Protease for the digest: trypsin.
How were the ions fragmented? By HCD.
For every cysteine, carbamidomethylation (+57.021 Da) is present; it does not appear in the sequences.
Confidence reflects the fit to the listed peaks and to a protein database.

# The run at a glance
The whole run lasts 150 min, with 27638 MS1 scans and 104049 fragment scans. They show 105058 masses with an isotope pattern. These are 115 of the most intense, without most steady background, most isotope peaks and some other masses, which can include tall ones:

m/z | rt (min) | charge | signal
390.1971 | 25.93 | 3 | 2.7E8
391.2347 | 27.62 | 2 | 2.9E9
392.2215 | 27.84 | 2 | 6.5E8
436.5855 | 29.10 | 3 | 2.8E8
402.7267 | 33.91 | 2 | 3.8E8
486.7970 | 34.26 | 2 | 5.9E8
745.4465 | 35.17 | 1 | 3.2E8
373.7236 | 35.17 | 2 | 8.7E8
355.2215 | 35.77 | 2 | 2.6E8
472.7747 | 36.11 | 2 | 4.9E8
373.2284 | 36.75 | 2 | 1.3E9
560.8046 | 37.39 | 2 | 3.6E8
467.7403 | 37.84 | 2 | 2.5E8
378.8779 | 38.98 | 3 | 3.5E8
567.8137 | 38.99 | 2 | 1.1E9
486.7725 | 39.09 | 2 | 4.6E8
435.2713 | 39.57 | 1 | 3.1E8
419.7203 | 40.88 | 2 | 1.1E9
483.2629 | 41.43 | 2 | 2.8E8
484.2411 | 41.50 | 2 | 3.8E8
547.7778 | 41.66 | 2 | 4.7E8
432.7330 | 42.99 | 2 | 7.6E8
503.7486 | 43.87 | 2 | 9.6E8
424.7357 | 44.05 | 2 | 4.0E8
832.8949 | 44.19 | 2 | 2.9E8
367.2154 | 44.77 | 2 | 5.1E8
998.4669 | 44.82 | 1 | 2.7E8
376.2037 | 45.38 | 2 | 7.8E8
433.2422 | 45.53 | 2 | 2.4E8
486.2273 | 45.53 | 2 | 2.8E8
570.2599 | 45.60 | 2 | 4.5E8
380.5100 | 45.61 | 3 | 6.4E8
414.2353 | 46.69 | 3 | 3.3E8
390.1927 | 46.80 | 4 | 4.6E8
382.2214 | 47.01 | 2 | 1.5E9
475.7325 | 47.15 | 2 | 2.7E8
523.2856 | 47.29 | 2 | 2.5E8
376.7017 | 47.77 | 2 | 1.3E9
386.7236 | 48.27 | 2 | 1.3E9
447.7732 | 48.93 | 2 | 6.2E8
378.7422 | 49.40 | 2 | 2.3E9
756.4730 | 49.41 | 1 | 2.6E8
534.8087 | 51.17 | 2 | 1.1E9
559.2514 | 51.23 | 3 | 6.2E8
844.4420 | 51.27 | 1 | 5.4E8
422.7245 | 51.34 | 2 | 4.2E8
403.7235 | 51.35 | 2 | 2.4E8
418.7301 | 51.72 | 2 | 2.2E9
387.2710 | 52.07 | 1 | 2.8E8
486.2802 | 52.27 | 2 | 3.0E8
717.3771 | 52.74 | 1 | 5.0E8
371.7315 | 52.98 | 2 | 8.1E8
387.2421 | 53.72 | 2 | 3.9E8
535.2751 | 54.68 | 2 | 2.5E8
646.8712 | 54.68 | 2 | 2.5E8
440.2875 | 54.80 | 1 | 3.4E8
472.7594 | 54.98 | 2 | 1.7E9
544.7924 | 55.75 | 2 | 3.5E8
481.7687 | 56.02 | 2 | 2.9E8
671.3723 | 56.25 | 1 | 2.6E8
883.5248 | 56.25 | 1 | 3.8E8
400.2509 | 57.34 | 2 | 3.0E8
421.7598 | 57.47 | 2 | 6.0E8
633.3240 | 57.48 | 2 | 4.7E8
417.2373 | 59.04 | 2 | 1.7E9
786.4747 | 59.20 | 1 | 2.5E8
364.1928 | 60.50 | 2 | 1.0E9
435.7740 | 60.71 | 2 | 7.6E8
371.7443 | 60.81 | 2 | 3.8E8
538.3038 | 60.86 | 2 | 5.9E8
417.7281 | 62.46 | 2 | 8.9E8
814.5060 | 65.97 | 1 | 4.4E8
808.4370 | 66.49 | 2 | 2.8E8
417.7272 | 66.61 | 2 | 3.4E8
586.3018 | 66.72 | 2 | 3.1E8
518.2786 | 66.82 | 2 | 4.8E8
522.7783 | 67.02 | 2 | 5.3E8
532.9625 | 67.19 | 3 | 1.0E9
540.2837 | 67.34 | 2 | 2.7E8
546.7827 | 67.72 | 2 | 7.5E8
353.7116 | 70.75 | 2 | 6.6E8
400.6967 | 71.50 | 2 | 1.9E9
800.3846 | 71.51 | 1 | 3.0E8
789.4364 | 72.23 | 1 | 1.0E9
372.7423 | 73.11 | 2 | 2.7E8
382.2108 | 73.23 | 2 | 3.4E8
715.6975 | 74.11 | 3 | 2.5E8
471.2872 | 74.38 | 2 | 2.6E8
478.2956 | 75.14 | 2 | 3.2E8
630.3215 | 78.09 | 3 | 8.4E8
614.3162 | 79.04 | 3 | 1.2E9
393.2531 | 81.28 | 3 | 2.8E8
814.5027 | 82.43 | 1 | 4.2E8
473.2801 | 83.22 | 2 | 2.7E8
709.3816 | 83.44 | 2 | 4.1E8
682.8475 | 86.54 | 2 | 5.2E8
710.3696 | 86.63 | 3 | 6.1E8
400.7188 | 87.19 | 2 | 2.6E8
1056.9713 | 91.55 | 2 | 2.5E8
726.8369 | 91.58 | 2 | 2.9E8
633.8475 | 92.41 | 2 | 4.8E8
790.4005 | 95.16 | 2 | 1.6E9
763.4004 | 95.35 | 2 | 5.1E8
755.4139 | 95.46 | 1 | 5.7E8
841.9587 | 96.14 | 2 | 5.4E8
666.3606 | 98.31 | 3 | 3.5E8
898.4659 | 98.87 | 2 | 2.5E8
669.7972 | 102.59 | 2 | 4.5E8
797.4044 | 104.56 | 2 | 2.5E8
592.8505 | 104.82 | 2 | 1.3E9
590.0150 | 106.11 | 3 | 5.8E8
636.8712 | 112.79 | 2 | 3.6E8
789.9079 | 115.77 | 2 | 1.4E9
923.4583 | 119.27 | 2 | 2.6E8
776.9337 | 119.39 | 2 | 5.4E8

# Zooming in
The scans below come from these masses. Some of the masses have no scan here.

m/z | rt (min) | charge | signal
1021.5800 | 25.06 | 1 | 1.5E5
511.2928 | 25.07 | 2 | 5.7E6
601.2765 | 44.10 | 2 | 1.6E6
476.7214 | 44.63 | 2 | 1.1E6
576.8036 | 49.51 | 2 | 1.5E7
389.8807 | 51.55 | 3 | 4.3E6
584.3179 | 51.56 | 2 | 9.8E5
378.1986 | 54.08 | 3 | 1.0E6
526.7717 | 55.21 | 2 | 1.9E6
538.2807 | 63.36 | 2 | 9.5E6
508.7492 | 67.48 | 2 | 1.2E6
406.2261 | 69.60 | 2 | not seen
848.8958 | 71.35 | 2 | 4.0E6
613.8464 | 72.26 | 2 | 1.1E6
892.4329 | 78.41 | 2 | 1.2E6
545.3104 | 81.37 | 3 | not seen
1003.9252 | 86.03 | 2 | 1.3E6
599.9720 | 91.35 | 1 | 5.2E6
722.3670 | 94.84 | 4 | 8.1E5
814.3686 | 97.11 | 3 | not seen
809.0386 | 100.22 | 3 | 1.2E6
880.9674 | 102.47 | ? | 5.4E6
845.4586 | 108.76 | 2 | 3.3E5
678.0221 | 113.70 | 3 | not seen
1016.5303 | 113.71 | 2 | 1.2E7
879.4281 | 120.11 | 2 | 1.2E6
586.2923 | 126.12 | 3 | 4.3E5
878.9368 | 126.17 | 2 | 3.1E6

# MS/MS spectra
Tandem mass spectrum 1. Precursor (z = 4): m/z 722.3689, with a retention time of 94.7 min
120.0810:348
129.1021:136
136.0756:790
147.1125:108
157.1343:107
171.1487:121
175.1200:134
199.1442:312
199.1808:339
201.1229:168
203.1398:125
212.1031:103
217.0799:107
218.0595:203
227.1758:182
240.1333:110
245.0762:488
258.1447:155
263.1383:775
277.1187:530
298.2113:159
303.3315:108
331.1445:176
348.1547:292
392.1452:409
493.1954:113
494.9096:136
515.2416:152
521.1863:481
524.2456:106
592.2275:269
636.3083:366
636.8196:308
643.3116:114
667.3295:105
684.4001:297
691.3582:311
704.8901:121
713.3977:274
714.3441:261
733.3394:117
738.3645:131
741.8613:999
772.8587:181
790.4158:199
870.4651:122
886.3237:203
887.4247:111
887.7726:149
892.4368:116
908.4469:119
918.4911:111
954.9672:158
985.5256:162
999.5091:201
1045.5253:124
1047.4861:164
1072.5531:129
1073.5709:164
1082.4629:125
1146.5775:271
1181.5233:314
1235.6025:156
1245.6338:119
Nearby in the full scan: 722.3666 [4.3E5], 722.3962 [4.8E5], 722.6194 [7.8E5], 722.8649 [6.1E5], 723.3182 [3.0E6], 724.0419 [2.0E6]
Possible identities:
* IIPPYGIDAYTSIPNPEHAVANGPSHR: 90%
Ions assigned: 175.1200 y1 | 667.3295 y6 | 738.3645 y7 | 1045.5253 y10 | 636.3083 y12^2+ | 741.8613 y14^2+ | 494.9096 y14^3+ | 892.4368 y17^2+ | 887.4247 y25^3+ | 227.1758 b2 | 733.3394 y14-NH3^2+ | 1235.6025 b24-H2O^2+ | 199.1808 a2 | 136.0756 imm(Y)

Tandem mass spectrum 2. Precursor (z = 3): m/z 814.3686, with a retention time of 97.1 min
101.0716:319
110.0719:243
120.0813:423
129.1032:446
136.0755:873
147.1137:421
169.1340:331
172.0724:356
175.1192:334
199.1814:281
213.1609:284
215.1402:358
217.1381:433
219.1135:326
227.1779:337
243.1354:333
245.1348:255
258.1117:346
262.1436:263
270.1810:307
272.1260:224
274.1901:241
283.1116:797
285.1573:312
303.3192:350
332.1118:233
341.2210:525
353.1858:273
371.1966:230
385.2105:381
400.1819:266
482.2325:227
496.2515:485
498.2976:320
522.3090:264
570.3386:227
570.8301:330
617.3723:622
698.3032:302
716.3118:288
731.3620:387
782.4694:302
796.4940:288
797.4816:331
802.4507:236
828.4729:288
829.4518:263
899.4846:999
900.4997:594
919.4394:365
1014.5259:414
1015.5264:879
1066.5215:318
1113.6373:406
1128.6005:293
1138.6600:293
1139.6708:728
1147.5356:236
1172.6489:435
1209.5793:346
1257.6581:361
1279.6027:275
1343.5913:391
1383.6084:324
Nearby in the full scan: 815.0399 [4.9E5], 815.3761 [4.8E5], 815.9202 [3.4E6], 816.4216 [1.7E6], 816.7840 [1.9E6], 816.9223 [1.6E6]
Possible identities:
* M[Oxidation]YDEQSPIHDFYPAEVQLDK: 50%
Ions assigned: 147.1137 y1 | 262.1436 y2 | 802.4507 y7 | 899.4846 y8 | 731.3620 y12^2+ | 1147.5356 y19^2+ | 129.1032 y1-H2O | 243.1354 y4-H2O^2+ | 283.1116 a2 | 341.2210 int. VQL | 101.0716 imm(Q) | 110.0719 imm(H) | 120.0813 imm(F) | 136.0755 imm(Y)

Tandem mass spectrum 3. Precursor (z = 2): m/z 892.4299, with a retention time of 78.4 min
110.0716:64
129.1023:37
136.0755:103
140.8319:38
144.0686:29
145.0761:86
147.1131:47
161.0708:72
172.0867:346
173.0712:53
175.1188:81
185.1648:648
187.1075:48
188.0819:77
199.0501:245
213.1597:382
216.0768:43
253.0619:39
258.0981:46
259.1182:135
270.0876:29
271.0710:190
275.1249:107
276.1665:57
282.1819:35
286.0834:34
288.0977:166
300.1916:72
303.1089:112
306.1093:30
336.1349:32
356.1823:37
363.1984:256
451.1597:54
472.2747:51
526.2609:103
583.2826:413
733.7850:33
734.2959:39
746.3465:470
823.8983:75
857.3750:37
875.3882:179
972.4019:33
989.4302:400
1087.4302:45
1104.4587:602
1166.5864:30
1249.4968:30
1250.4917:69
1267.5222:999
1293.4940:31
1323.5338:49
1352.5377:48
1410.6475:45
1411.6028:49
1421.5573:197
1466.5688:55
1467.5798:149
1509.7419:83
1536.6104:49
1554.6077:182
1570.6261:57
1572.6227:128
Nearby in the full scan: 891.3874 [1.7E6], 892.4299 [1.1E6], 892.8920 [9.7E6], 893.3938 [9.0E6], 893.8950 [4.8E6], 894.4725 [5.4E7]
Possible identities:
* HHVEDLGEYSEDLLK: 90%
Ions assigned: 147.1131 y1 | 1166.5864 y10 | 1410.6475 y12 | 1509.7419 y13 | 823.8983 y14^2+ | 275.1249 b2 | 1411.6028 b12 | 129.1023 y1-H2O | 356.1823 b3-H2O | 110.0716 imm(H) | 136.0755 imm(Y)

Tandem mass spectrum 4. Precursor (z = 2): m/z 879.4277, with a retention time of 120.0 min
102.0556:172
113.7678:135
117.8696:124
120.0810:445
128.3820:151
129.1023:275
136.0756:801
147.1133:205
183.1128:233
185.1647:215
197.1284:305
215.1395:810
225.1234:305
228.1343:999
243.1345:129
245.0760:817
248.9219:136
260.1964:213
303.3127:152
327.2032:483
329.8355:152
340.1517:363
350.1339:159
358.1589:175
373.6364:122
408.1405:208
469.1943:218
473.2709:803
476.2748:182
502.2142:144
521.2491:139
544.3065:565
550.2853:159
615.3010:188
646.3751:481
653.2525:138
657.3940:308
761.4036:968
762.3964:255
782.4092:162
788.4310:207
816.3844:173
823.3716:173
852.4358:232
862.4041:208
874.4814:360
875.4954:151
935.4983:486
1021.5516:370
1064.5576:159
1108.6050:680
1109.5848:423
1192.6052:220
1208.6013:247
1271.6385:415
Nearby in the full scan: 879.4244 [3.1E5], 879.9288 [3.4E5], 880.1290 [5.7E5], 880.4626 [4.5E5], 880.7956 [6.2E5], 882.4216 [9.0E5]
Possible identities:
* EIDEYSFLN[Deamidated]GITDLK: 99%
Ions assigned: 147.1133 y1 | 260.1964 y2 | 476.2748 y4 | 646.3751 y6 | 761.4036 y7 | 874.4814 y8 | 1021.5516 y9 | 1108.6050 y10 | 1271.6385 y11 | 243.1345 b2 | 358.1589 b3 | 129.1023 y1-H2O | 225.1234 b2-H2O | 340.1517 b3-H2O | 469.1943 b4-H2O | 102.0556 a1 | 215.1395 a2 | 245.0760 int. DE | 408.1405 int. DEY | 120.0810 imm(F) | 136.0756 imm(Y)

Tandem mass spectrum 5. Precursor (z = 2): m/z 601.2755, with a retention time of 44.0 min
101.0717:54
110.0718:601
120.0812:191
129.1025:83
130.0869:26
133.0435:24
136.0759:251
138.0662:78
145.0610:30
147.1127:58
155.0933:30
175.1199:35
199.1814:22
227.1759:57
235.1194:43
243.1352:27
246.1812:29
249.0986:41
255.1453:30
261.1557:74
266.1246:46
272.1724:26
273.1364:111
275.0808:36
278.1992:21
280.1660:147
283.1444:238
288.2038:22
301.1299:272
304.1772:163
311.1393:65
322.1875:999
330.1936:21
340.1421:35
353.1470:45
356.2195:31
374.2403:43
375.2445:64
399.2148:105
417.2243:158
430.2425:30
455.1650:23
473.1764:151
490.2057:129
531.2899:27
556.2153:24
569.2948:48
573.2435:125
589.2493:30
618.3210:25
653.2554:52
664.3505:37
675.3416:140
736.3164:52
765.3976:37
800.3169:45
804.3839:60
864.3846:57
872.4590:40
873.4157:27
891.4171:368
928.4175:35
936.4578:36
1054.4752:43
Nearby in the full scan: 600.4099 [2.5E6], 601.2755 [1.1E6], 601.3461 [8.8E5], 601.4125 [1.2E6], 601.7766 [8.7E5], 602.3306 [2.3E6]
Possible identities:
* FYSEGSTGTPR: 99%
Ions assigned: 175.1199 y1 | 272.1724 y2 | 430.2425 y4 | 531.2899 y5 | 618.3210 y6 | 675.3416 y7 | 804.3839 y8 | 891.4171 y9 | 1054.4752 y10 | 311.1393 b2 | 255.1453 y2-NH3 | 873.4157 y9-H2O | 653.2554 b6-H2O | 283.1444 a2 | 120.0812 imm(F) | 136.0759 imm(Y)

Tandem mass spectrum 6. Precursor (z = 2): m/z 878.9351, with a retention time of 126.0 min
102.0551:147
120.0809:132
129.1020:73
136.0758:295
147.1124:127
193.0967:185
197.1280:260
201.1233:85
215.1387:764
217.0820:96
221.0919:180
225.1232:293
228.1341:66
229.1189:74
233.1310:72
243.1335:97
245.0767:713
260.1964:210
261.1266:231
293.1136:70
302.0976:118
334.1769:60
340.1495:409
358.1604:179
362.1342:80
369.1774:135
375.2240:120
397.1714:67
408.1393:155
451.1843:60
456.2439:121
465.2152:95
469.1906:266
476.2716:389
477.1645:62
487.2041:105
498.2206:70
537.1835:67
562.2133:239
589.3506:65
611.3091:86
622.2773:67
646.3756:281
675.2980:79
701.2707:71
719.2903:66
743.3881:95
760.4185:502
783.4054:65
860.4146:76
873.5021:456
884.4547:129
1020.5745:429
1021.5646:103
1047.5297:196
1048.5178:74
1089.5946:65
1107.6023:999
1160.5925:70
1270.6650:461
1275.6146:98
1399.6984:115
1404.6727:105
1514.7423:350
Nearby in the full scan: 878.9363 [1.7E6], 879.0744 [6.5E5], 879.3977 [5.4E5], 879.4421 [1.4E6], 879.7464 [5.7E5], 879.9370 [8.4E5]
Against scan 4, the neutral mass is about 0.99 Da lighter. Recurring here: scan 4's b2, b3, y1, y2, y4 and y6. Shifted by that mass: scan 4's y7 to 760.4185, y8 to 873.5021, y9 to 1020.5745, y10 to 1107.6023, y11 to 1270.6650.
Possible identities:
* EIDEYSFLNGITDLK: 99%
Ions assigned: 147.1124 y1 | 260.1964 y2 | 375.2240 y3 | 476.2716 y4 | 589.3506 y5 | 646.3756 y6 | 760.4185 y7 | 873.5021 y8 | 1020.5745 y9 | 1107.6023 y10 | 1270.6650 y11 | 1399.6984 y12 | 1514.7423 y13 | 243.1335 b2 | 358.1604 b3 | 487.2041 b4 | 129.1020 y1-H2O | 743.3881 y7-NH3 | 1089.5946 y10-H2O | 225.1232 b2-H2O | 340.1495 b3-H2O | 469.1906 b4-H2O | 719.2903 b6-H2O | 102.0551 a1 | 215.1387 a2 | 201.1233 int. ID-CO | 217.0820 int. TD | 228.1341 int. LN | 229.1189 int. ID | 245.0767 int. DE | 293.1136 int. EY | 408.1393 int. DEY | 120.0809 imm(F) | 136.0758 imm(Y)

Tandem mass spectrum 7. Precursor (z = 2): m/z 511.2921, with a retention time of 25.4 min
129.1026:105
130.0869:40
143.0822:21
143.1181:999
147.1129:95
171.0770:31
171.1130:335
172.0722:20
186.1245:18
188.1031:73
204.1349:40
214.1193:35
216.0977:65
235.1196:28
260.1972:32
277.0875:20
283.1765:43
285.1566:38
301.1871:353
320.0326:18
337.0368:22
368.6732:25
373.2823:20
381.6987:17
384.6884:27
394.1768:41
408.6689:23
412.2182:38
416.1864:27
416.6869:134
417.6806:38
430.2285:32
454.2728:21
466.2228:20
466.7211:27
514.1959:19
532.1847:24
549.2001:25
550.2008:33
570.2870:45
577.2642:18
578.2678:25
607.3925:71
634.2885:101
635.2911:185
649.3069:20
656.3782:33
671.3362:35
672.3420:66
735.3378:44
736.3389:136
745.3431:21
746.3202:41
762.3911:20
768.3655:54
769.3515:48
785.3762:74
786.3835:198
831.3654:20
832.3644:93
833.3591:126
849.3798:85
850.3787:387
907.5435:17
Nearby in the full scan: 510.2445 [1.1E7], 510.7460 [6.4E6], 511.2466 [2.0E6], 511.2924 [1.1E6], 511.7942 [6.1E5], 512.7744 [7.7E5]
Possible identities:
* NGDKPHLLK: 90%
Ions assigned: 147.1129 y1 | 260.1972 y2 | 373.2823 y3 | 607.3925 y5 | 907.5435 y8 | 454.2728 y8^2+ | 172.0722 b2 | 649.3069 b6 | 762.3911 b7 | 381.6987 b7^2+ | 129.1026 y1-H2O | 130.0869 y1-NH3
Probably mixed in: AVNTGM[Oxidation]EPGK/2 at m/z 510.24, with 171.1130 b2 | 204.1349 y2 | 285.1566 b3 | 301.1871 y3 | 430.2285 y4 | 577.2642 y5 | 634.2885 y6 | 735.3378 y7 | 849.3798 y8

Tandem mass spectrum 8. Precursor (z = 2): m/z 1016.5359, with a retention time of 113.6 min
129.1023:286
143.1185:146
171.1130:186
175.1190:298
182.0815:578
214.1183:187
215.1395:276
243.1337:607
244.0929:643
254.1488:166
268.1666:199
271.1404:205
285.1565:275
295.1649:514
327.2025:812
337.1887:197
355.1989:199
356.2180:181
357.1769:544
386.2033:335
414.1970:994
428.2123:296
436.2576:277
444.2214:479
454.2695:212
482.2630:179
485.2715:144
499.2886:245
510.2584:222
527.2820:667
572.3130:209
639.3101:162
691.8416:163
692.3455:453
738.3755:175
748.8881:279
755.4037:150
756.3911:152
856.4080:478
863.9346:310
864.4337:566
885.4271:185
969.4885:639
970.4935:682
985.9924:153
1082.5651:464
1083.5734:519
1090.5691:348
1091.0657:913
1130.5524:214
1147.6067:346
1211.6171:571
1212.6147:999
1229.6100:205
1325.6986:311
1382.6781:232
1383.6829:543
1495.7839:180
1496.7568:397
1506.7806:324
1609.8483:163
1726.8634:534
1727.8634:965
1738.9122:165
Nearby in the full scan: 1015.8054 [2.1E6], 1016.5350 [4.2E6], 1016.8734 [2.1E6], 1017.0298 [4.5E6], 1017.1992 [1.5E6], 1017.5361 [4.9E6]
Possible identities:
* AVNELPTKPSTDELLELY: 90%
Ions assigned: 182.0815 y1 | 295.1649 y2 | 171.1130 b2 | 285.1565 b3 | 414.1970 b4 | 527.2820 b5 | 1382.6781 b13 | 691.8416 b13^2+ | 510.2584 b5-NH3 | 143.1185 a2 | 386.2033 a4 | 499.2886 a5

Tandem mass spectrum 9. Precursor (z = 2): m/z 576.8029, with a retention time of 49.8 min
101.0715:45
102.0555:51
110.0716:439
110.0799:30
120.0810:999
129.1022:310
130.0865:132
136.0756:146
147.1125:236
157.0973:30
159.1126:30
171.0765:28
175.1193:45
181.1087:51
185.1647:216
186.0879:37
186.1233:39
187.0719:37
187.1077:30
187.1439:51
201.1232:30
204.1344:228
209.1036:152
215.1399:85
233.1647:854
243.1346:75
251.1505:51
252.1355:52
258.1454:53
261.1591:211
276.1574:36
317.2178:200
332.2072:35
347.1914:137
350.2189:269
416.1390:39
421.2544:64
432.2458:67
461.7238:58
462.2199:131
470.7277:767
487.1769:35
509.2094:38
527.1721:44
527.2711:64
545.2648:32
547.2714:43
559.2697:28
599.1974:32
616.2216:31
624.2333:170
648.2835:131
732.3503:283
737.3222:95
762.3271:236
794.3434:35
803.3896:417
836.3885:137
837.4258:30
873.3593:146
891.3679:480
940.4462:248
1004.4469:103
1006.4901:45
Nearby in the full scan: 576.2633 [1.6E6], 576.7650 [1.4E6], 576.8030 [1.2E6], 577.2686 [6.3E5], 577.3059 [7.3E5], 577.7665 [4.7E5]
Possible identities:
* VIHAGQDDLGK: 99%
Ions assigned: 147.1125 y1 | 204.1344 y2 | 317.2178 y3 | 432.2458 y4 | 547.2714 y5 | 732.3503 y7 | 803.3896 y8 | 940.4462 y9 | 470.7277 y9^2+ | 527.2711 y10^2+ | 350.2189 b3 | 421.2544 b4 | 836.3885 b8 | 1006.4901 b10 | 129.1022 y1-H2O | 130.0865 y1-NH3 | 186.1233 y2-H2O | 187.1077 y2-NH3 | 461.7238 y9-H2O^2+ | 332.2072 b3-H2O | 185.1647 a2 | 181.1087 int. HA-CO | 186.0879 int. GQ | 209.1036 int. HA | 251.1505 int. IH | 416.1390 int. GQDD | 101.0715 imm(Q) | 110.0716 imm(H)

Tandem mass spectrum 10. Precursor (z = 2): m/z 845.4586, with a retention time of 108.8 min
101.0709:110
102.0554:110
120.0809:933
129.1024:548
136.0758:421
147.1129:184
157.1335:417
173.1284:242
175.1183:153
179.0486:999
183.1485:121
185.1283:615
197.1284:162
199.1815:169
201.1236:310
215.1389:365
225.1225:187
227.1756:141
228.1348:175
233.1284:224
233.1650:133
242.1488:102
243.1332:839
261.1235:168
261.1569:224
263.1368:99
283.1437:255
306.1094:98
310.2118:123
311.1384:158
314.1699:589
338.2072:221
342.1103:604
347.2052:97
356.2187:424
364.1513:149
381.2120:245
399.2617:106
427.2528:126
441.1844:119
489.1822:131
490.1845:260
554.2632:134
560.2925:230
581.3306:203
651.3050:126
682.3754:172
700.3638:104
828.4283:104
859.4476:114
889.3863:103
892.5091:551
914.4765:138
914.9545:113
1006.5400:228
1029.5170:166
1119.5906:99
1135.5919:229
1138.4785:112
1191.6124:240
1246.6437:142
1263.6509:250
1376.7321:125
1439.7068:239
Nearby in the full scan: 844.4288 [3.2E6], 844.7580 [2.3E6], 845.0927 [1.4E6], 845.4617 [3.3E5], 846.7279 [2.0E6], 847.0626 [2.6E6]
Possible identities:
* ALEIQENPITSISFK: 99%
Ions assigned: 147.1129 y1 | 381.2120 y3 | 581.3306 y5 | 682.3754 y6 | 892.5091 y8 | 1006.5400 y9 | 1135.5919 y10 | 1263.6509 y11 | 1376.7321 y12 | 185.1283 b2 | 314.1699 b3 | 427.2528 b4 | 129.1024 y1-H2O | 157.1335 a2 | 399.2617 a4 | 338.2072 int. LEI-H2O | 356.2187 int. LEI | 101.0709 imm(Q) | 102.0554 imm(E) | 120.0809 imm(F)

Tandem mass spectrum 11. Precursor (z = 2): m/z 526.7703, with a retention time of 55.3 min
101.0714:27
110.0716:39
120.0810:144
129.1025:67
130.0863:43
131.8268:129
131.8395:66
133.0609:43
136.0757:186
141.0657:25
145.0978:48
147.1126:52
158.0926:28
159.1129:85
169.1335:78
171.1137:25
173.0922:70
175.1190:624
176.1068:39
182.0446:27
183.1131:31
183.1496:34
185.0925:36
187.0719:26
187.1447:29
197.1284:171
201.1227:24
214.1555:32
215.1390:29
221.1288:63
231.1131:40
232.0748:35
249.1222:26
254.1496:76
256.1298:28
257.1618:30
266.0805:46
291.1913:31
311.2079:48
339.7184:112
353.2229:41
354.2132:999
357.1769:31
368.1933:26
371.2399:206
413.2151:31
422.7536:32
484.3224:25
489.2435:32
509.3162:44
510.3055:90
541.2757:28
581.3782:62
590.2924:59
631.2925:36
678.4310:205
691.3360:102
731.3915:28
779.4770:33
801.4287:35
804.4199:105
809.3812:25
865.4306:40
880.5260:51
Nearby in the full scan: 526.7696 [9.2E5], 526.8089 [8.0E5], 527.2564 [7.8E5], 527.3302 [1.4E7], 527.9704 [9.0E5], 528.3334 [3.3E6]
Possible identities:
* FTLTTGQER: 99%
Ions assigned: 175.1190 y1 | 489.2435 y4 | 590.2924 y5 | 691.3360 y6 | 804.4199 y7 | 249.1222 b2 | 158.0926 y1-NH3 | 231.1131 b2-H2O | 221.1288 a2 | 101.0714 imm(Q) | 120.0810 imm(F)

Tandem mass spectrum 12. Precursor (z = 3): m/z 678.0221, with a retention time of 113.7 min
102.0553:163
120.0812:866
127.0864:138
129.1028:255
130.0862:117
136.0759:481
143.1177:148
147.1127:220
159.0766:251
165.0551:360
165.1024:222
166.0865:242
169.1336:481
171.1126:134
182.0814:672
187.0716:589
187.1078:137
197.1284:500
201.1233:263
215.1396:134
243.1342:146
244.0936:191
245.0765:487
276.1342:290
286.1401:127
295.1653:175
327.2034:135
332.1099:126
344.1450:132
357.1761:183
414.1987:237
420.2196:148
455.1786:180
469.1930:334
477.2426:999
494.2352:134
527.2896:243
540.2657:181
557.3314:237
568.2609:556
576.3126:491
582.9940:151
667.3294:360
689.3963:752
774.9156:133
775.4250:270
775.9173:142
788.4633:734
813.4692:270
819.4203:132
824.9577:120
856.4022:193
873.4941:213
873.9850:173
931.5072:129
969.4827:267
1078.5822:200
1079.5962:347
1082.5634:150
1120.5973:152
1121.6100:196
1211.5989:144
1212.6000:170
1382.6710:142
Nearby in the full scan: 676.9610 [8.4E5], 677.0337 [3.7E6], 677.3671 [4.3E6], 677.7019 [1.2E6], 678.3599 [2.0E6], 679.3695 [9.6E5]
The same neutral mass as scan 8, in a different charge state and at about the same time. Shared peaks include that scan's b2, b4, b13, y1 and y2.
Possible identities:
* AVNELPTKPSTDELLELY: 90%
Ions assigned: 182.0814 y1 | 295.1653 y2 | 171.1126 b2 | 414.1987 b4 | 1382.6710 b13 | 1120.5973 b11-H2O | 143.1177 a2 | 102.0553 imm(E) | 136.0759 imm(Y) | 1121.6100 b11-H2O isotope

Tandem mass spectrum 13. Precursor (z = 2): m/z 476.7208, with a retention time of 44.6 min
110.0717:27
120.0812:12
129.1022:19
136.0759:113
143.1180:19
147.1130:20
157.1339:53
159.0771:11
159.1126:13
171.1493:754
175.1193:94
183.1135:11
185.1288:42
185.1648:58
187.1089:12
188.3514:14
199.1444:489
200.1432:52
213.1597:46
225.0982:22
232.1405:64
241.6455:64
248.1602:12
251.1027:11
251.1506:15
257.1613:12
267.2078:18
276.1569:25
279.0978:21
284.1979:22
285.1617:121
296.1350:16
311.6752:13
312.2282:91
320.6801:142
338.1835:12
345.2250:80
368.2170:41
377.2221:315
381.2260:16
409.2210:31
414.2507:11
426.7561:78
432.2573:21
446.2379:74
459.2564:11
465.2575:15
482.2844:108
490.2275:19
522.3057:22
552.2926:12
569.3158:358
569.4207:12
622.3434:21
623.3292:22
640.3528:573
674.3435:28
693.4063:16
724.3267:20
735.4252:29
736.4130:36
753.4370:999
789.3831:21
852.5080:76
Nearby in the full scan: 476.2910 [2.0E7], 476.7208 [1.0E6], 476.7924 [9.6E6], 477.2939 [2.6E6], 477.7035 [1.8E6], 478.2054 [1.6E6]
Possible identities:
* YDALAEDR: 90%
Ions assigned: 175.1193 y1 | 490.2275 y4 | 674.3435 y6 | 789.3831 y7 | 279.0978 b2 | 251.1027 a2 | 136.0759 imm(Y)

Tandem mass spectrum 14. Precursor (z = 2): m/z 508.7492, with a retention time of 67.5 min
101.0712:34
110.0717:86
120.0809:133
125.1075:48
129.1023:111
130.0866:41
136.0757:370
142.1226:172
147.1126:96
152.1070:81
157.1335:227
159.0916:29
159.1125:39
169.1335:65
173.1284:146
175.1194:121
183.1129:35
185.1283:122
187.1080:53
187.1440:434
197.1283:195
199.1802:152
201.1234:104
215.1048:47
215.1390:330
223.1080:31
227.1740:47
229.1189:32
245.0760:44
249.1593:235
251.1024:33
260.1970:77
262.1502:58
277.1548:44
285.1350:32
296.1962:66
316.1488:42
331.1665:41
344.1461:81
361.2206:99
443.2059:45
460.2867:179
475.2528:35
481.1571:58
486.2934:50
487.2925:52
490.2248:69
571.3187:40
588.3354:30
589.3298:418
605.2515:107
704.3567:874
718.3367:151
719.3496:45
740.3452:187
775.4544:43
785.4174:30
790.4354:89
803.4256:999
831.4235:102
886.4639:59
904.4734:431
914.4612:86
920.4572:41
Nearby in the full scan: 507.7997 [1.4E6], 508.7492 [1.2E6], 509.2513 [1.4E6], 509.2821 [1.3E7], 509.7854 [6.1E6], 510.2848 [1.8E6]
Possible identities:
* YISYDDLK: 35%
Ions assigned: 147.1126 y1 | 260.1970 y2 | 740.3452 y6 | 277.1548 b2 | 129.1023 y1-H2O | 130.0866 y1-NH3 | 249.1593 a2 | 136.0757 imm(Y)

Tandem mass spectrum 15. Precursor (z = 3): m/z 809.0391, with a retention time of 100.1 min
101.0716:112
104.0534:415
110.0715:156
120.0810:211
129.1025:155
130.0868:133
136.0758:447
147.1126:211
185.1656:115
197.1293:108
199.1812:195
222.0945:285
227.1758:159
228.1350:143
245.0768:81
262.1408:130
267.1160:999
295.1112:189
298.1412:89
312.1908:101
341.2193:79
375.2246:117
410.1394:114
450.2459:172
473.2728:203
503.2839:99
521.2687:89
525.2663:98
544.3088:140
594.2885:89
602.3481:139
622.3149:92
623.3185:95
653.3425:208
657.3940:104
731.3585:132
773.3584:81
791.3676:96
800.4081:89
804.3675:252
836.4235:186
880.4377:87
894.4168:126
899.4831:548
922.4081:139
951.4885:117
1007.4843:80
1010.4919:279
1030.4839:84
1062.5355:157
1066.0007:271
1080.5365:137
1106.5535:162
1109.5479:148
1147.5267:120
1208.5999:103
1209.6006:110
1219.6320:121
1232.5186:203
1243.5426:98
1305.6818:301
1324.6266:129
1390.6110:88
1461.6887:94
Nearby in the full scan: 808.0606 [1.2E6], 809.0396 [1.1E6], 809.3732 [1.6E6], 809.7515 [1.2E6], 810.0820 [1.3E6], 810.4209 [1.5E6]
Possible identities:
* MYDEQSPIHDFYPAEVQLDK: 99%
Ions assigned: 147.1126 y1 | 262.1408 y2 | 375.2246 y3 | 503.2839 y4 | 602.3481 y5 | 899.4831 y8 | 450.2459 y8^2+ | 1062.5355 y9 | 1209.6006 y10 | 1324.6266 y11 | 1461.6887 y12 | 731.3585 y12^2+ | 836.4235 y14^2+ | 1066.0007 y18^2+ | 1147.5267 y19^2+ | 295.1112 b2 | 410.1394 b3 | 129.1025 y1-H2O | 130.0868 y1-NH3 | 267.1160 a2 | 228.1350 int. VQ | 245.0768 int. DE | 298.1412 int. PAE | 341.2193 int. VQL | 525.2663 int. PAEVQ | 773.3584 int. PIHDFY | 101.0716 imm(Q) | 104.0534 imm(M) | 110.0715 imm(H) | 120.0810 imm(F) | 136.0758 imm(Y)

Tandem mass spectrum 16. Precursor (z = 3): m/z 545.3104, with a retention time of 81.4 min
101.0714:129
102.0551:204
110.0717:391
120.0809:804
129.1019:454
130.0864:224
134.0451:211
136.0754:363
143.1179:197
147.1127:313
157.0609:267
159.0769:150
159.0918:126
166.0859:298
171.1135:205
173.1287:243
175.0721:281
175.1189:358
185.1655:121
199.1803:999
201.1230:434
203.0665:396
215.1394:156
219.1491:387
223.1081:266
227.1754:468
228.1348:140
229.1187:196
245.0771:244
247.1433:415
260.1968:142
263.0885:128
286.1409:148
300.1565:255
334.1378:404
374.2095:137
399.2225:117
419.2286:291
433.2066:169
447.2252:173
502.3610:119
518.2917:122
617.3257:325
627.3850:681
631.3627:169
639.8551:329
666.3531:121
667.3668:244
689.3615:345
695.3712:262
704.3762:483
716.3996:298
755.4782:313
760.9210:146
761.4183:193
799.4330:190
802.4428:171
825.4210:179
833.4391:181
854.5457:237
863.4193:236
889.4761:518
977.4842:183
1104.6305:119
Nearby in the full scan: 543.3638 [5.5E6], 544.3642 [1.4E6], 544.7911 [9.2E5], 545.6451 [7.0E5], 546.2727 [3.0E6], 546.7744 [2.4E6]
Possible identities:
* ILESSSYVKPLLER: 99%
Ions assigned: 175.1189 y1 | 627.3850 y5 | 755.4782 y6 | 854.5457 y7 | 1104.6305 y9 | 639.8551 y11^2+ | 704.3762 y12^2+ | 760.9210 y13^2+ | 227.1754 b2 | 695.3712 y12-H2O^2+ | 199.1803 a2 | 102.0551 imm(E) | 136.0754 imm(Y) | 761.4183 y13^2+ isotope

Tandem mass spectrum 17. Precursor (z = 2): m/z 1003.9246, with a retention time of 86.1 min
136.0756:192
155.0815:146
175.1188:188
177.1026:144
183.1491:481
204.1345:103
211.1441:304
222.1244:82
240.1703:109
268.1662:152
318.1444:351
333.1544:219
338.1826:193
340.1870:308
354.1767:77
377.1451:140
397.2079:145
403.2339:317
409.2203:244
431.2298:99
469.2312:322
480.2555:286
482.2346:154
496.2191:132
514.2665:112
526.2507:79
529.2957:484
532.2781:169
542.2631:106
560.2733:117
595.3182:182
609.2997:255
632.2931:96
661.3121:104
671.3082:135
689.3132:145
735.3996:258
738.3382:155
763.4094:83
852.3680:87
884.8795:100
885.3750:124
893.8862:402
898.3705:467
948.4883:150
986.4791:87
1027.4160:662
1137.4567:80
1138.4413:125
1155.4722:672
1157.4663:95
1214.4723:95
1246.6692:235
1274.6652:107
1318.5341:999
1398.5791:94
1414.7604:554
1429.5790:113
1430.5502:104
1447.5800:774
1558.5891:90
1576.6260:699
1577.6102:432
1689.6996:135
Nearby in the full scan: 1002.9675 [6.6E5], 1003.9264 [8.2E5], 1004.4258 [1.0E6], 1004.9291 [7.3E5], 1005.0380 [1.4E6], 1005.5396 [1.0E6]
Possible identities:
* YGPLEEYQECEEAAYR: 99%
Ions assigned: 175.1188 y1 | 338.1826 y2 | 409.2203 y3 | 480.2555 y4 | 609.2997 y5 | 738.3382 y6 | 898.3705 y7 | 1027.4160 y8 | 1155.4722 y9 | 1318.5341 y10 | 1447.5800 y11 | 1576.6260 y12 | 1689.6996 y13 | 893.8862 y14^2+ | 318.1444 b3 | 431.2298 b4 | 560.2733 b5 | 689.3132 b6 | 852.3680 b7 | 1137.4567 y9-H2O | 1138.4413 y9-NH3 | 1429.5790 y11-H2O | 1430.5502 y11-NH3 | 884.8795 y14-H2O^2+ | 885.3750 y14-NH3^2+ | 542.2631 b5-H2O | 671.3082 b6-H2O | 403.2339 a4 | 532.2781 a5 | 155.0815 int. GP | 183.1491 int. PL-CO | 211.1441 int. PL | 268.1662 int. GPL | 340.1870 int. PLE | 397.2079 int. GPLE | 469.2312 int. PLEE | 632.2931 int. PLEEY | 136.0756 imm(Y)

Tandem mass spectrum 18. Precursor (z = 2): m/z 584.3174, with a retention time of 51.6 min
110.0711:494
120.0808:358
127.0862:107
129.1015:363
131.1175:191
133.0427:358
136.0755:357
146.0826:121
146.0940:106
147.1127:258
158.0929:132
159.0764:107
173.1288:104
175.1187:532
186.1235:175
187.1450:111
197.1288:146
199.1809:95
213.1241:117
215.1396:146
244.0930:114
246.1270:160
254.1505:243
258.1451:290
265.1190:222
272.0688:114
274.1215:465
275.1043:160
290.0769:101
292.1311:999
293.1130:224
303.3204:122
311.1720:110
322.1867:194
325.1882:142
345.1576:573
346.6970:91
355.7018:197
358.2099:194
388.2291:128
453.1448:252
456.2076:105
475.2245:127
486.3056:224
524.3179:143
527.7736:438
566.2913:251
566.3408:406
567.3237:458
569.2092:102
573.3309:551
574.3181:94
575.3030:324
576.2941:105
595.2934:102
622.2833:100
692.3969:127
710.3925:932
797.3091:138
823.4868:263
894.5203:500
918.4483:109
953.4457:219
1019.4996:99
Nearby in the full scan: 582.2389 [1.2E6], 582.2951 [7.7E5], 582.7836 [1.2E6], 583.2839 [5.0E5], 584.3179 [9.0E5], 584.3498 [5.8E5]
Possible identities:
* ICAIHSPTLR: 99%
Ions assigned: 175.1187 y1 | 486.3056 y4 | 573.3309 y5 | 710.3925 y6 | 355.7018 y6^2+ | 823.4868 y7 | 894.5203 y8 | 527.7736 y9^2+ | 274.1215 b2 | 345.1576 b3 | 595.2934 b5 | 158.0929 y1-NH3 | 692.3969 y6-H2O | 346.6970 y6-H2O^2+ | 246.1270 a2 | 575.3030 precursor-H2O^2+ | 322.1867 int. AIH | 110.0711 imm(H) | 133.0427 imm(C(cam))

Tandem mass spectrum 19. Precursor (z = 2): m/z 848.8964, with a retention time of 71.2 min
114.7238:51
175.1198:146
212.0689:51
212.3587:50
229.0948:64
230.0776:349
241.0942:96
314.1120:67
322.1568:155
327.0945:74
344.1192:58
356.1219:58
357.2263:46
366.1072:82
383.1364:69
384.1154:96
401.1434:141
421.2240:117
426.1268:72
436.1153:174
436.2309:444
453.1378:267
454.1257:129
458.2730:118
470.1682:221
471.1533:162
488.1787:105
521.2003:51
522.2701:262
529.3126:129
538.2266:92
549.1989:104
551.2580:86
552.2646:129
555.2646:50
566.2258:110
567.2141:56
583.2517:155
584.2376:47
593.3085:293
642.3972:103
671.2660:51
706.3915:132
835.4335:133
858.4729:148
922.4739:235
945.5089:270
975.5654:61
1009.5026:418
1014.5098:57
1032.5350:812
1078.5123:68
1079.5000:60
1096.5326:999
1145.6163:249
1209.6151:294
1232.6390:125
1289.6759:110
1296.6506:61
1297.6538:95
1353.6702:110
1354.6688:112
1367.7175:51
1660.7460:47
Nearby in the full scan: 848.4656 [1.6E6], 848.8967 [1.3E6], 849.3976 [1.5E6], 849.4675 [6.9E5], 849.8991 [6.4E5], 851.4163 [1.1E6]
Possible identities:
* DNNGSISSSELATVM[Oxidation]R: 99%
Ions assigned: 175.1198 y1 | 322.1568 y2 | 421.2240 y3 | 522.2701 y4 | 593.3085 y5 | 706.3915 y6 | 835.4335 y7 | 922.4739 y8 | 1009.5026 y9 | 1096.5326 y10 | 1209.6151 y11 | 1296.6506 y12 | 1353.6702 y13 | 230.0776 b2 | 344.1192 b3 | 401.1434 b4 | 488.1787 b5 | 357.2263 y3-CH4SO | 458.2730 y4-CH4SO | 529.3126 y5-CH4SO | 642.3972 y6-CH4SO | 858.4729 y8-CH4SO | 1032.5350 y10-CH4SO | 1078.5123 y10-H2O | 1079.5000 y10-NH3 | 1145.6163 y11-CH4SO | 1289.6759 y13-CH4SO | 212.0689 b2-H2O | 327.0945 b3-NH3 | 383.1364 b4-H2O | 384.1154 b4-NH3 | 470.1682 b5-H2O | 471.1533 b5-NH3 | 583.2517 b6-H2O | 584.2376 b6-NH3 | 671.2660 b7-NH3 | 229.0948 int. NN | 1297.6538 y12 isotope | 1354.6688 y13 isotope

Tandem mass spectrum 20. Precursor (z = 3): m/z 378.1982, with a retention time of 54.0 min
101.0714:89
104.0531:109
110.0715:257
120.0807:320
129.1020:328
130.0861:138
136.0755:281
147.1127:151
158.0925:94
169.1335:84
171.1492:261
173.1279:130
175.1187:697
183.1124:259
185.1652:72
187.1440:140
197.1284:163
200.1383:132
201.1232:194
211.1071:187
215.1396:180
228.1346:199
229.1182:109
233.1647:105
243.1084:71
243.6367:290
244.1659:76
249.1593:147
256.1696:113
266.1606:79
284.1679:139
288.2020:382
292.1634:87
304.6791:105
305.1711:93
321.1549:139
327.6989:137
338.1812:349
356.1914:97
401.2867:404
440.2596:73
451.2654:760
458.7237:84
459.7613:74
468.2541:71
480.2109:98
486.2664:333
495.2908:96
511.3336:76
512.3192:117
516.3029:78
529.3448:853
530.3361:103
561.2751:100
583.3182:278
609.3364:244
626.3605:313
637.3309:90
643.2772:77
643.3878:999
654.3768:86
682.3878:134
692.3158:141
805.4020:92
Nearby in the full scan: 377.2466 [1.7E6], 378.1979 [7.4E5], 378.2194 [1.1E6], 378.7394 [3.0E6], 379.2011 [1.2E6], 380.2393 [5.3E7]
Possible identities:
* VVELMNYHK: 90%
Ions assigned: 147.1127 y1 | 284.1679 y2 | 561.2751 y4 | 692.3158 y5 | 805.4020 y6 | 129.1020 y1-H2O | 130.0861 y1-NH3 | 266.1606 y2-H2O | 458.7237 y7-H2O^2+ | 171.1492 a2 | 104.0531 imm(M) | 110.0715 imm(H) | 136.0755 imm(Y)

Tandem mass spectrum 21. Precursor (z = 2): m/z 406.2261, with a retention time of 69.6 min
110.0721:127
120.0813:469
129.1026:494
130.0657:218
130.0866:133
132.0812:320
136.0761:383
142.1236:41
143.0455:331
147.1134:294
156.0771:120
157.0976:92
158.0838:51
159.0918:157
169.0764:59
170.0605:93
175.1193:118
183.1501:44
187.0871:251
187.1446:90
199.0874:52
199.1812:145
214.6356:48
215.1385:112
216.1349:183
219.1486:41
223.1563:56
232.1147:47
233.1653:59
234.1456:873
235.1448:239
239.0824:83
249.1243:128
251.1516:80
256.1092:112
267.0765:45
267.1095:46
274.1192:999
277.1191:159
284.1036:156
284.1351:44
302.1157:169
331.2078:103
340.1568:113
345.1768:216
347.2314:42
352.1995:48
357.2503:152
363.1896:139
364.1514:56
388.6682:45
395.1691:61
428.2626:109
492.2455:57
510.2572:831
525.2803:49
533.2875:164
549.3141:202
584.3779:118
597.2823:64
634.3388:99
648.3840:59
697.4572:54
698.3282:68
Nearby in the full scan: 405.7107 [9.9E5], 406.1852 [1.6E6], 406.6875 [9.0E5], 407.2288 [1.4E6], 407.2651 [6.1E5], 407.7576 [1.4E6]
Possible identities: no peptide assigned

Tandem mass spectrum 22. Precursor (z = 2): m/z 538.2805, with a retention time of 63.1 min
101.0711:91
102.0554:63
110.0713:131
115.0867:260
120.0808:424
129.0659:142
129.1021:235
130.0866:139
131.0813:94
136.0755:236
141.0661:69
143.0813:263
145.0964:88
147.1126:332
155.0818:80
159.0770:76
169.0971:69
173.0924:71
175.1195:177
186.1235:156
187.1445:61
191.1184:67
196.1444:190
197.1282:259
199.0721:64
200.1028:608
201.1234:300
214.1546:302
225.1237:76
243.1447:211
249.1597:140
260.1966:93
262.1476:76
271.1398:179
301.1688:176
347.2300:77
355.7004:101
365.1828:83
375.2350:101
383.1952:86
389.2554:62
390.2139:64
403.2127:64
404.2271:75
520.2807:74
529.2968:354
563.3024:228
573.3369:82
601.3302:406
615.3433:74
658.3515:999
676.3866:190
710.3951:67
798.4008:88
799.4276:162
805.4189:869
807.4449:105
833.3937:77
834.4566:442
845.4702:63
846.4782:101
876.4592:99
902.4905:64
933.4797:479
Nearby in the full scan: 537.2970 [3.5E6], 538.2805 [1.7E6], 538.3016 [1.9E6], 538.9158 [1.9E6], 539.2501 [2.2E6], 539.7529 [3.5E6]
Possible identities:
* AAGAFGPELSR: 99%
Ions assigned: 175.1195 y1 | 262.1476 y2 | 375.2350 y3 | 601.3302 y5 | 301.1688 y5^2+ | 658.3515 y6 | 805.4189 y7 | 403.2127 y7^2+ | 876.4592 y8 | 933.4797 y9 | 143.0813 b2 | 200.1028 b3 | 271.1398 b4 | 115.0867 a2 | 243.1447 a4 | 101.0711 int. AG-CO | 129.0659 int. AG | 155.0818 int. GP | 201.1234 int. LS | 102.0554 imm(E) | 120.0808 imm(F)

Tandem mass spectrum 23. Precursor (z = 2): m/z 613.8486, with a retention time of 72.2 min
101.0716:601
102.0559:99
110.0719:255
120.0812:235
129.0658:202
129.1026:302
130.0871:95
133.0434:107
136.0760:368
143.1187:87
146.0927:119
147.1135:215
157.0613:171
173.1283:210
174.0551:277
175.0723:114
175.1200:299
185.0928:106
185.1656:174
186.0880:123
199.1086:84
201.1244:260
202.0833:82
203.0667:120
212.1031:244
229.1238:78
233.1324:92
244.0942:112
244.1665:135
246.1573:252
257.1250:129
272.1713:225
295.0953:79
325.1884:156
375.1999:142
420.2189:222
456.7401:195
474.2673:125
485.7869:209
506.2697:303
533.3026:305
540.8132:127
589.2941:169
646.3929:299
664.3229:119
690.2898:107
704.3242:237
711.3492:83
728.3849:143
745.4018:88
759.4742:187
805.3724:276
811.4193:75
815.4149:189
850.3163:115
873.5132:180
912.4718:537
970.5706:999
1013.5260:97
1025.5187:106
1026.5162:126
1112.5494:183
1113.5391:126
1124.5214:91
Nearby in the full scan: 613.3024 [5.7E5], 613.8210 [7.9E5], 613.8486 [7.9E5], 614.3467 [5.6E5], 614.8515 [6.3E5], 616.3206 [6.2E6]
Possible identities:
* AGQPNLLLSASR: 99%
Ions assigned: 175.1200 y1 | 420.2189 y4 | 533.3026 y5 | 646.3929 y6 | 759.4742 y7 | 873.5132 y8 | 970.5706 y9 | 485.7869 y9^2+ | 129.0658 b2 | 257.1250 b3 | 540.8132 y10-H2O^2+ | 101.0716 a2 | 325.1884 int. PNL

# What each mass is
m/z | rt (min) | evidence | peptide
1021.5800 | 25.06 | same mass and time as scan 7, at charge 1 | NGDKPHLLK
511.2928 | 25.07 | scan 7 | NGDKPHLLK
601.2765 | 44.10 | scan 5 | FYSEGSTGTPR
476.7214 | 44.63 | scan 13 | YDALAEDR
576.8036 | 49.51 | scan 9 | VIHAGQDDLGK
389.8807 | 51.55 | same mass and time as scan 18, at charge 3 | ICAIHSPTLR
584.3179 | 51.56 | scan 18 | ICAIHSPTLR
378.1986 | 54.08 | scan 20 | VVELMNYHK
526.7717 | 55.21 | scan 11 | FTLTTGQER
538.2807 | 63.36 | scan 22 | AAGAFGPELSR
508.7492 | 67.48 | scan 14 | YISYDDLK (only a guess)
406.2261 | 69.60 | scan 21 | unassigned
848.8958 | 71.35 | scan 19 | DNNGSISSSELATVM[Oxidation]R
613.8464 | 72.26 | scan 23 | AGQPNLLLSASR
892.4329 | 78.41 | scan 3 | HHVEDLGEYSEDLLK
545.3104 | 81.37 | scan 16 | ILESSSYVKPLLER
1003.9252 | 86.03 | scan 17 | YGPLEEYQECEEAAYR
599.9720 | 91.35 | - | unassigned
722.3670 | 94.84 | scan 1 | IIPPYGIDAYTSIPNPEHAVANGPSHR
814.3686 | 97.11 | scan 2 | M[Oxidation]YDEQSPIHDFYPAEVQLDK (uncertain)
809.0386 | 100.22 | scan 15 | MYDEQSPIHDFYPAEVQLDK
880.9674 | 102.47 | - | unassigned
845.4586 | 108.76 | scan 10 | ALEIQENPITSISFK
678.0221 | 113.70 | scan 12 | AVNELPTKPSTDELLELY
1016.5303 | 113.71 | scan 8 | AVNELPTKPSTDELLELY
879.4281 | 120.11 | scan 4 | EIDEYSFLN[Deamidated]GITDLK
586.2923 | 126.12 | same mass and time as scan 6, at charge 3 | EIDEYSFLNGITDLK
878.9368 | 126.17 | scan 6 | EIDEYSFLNGITDLK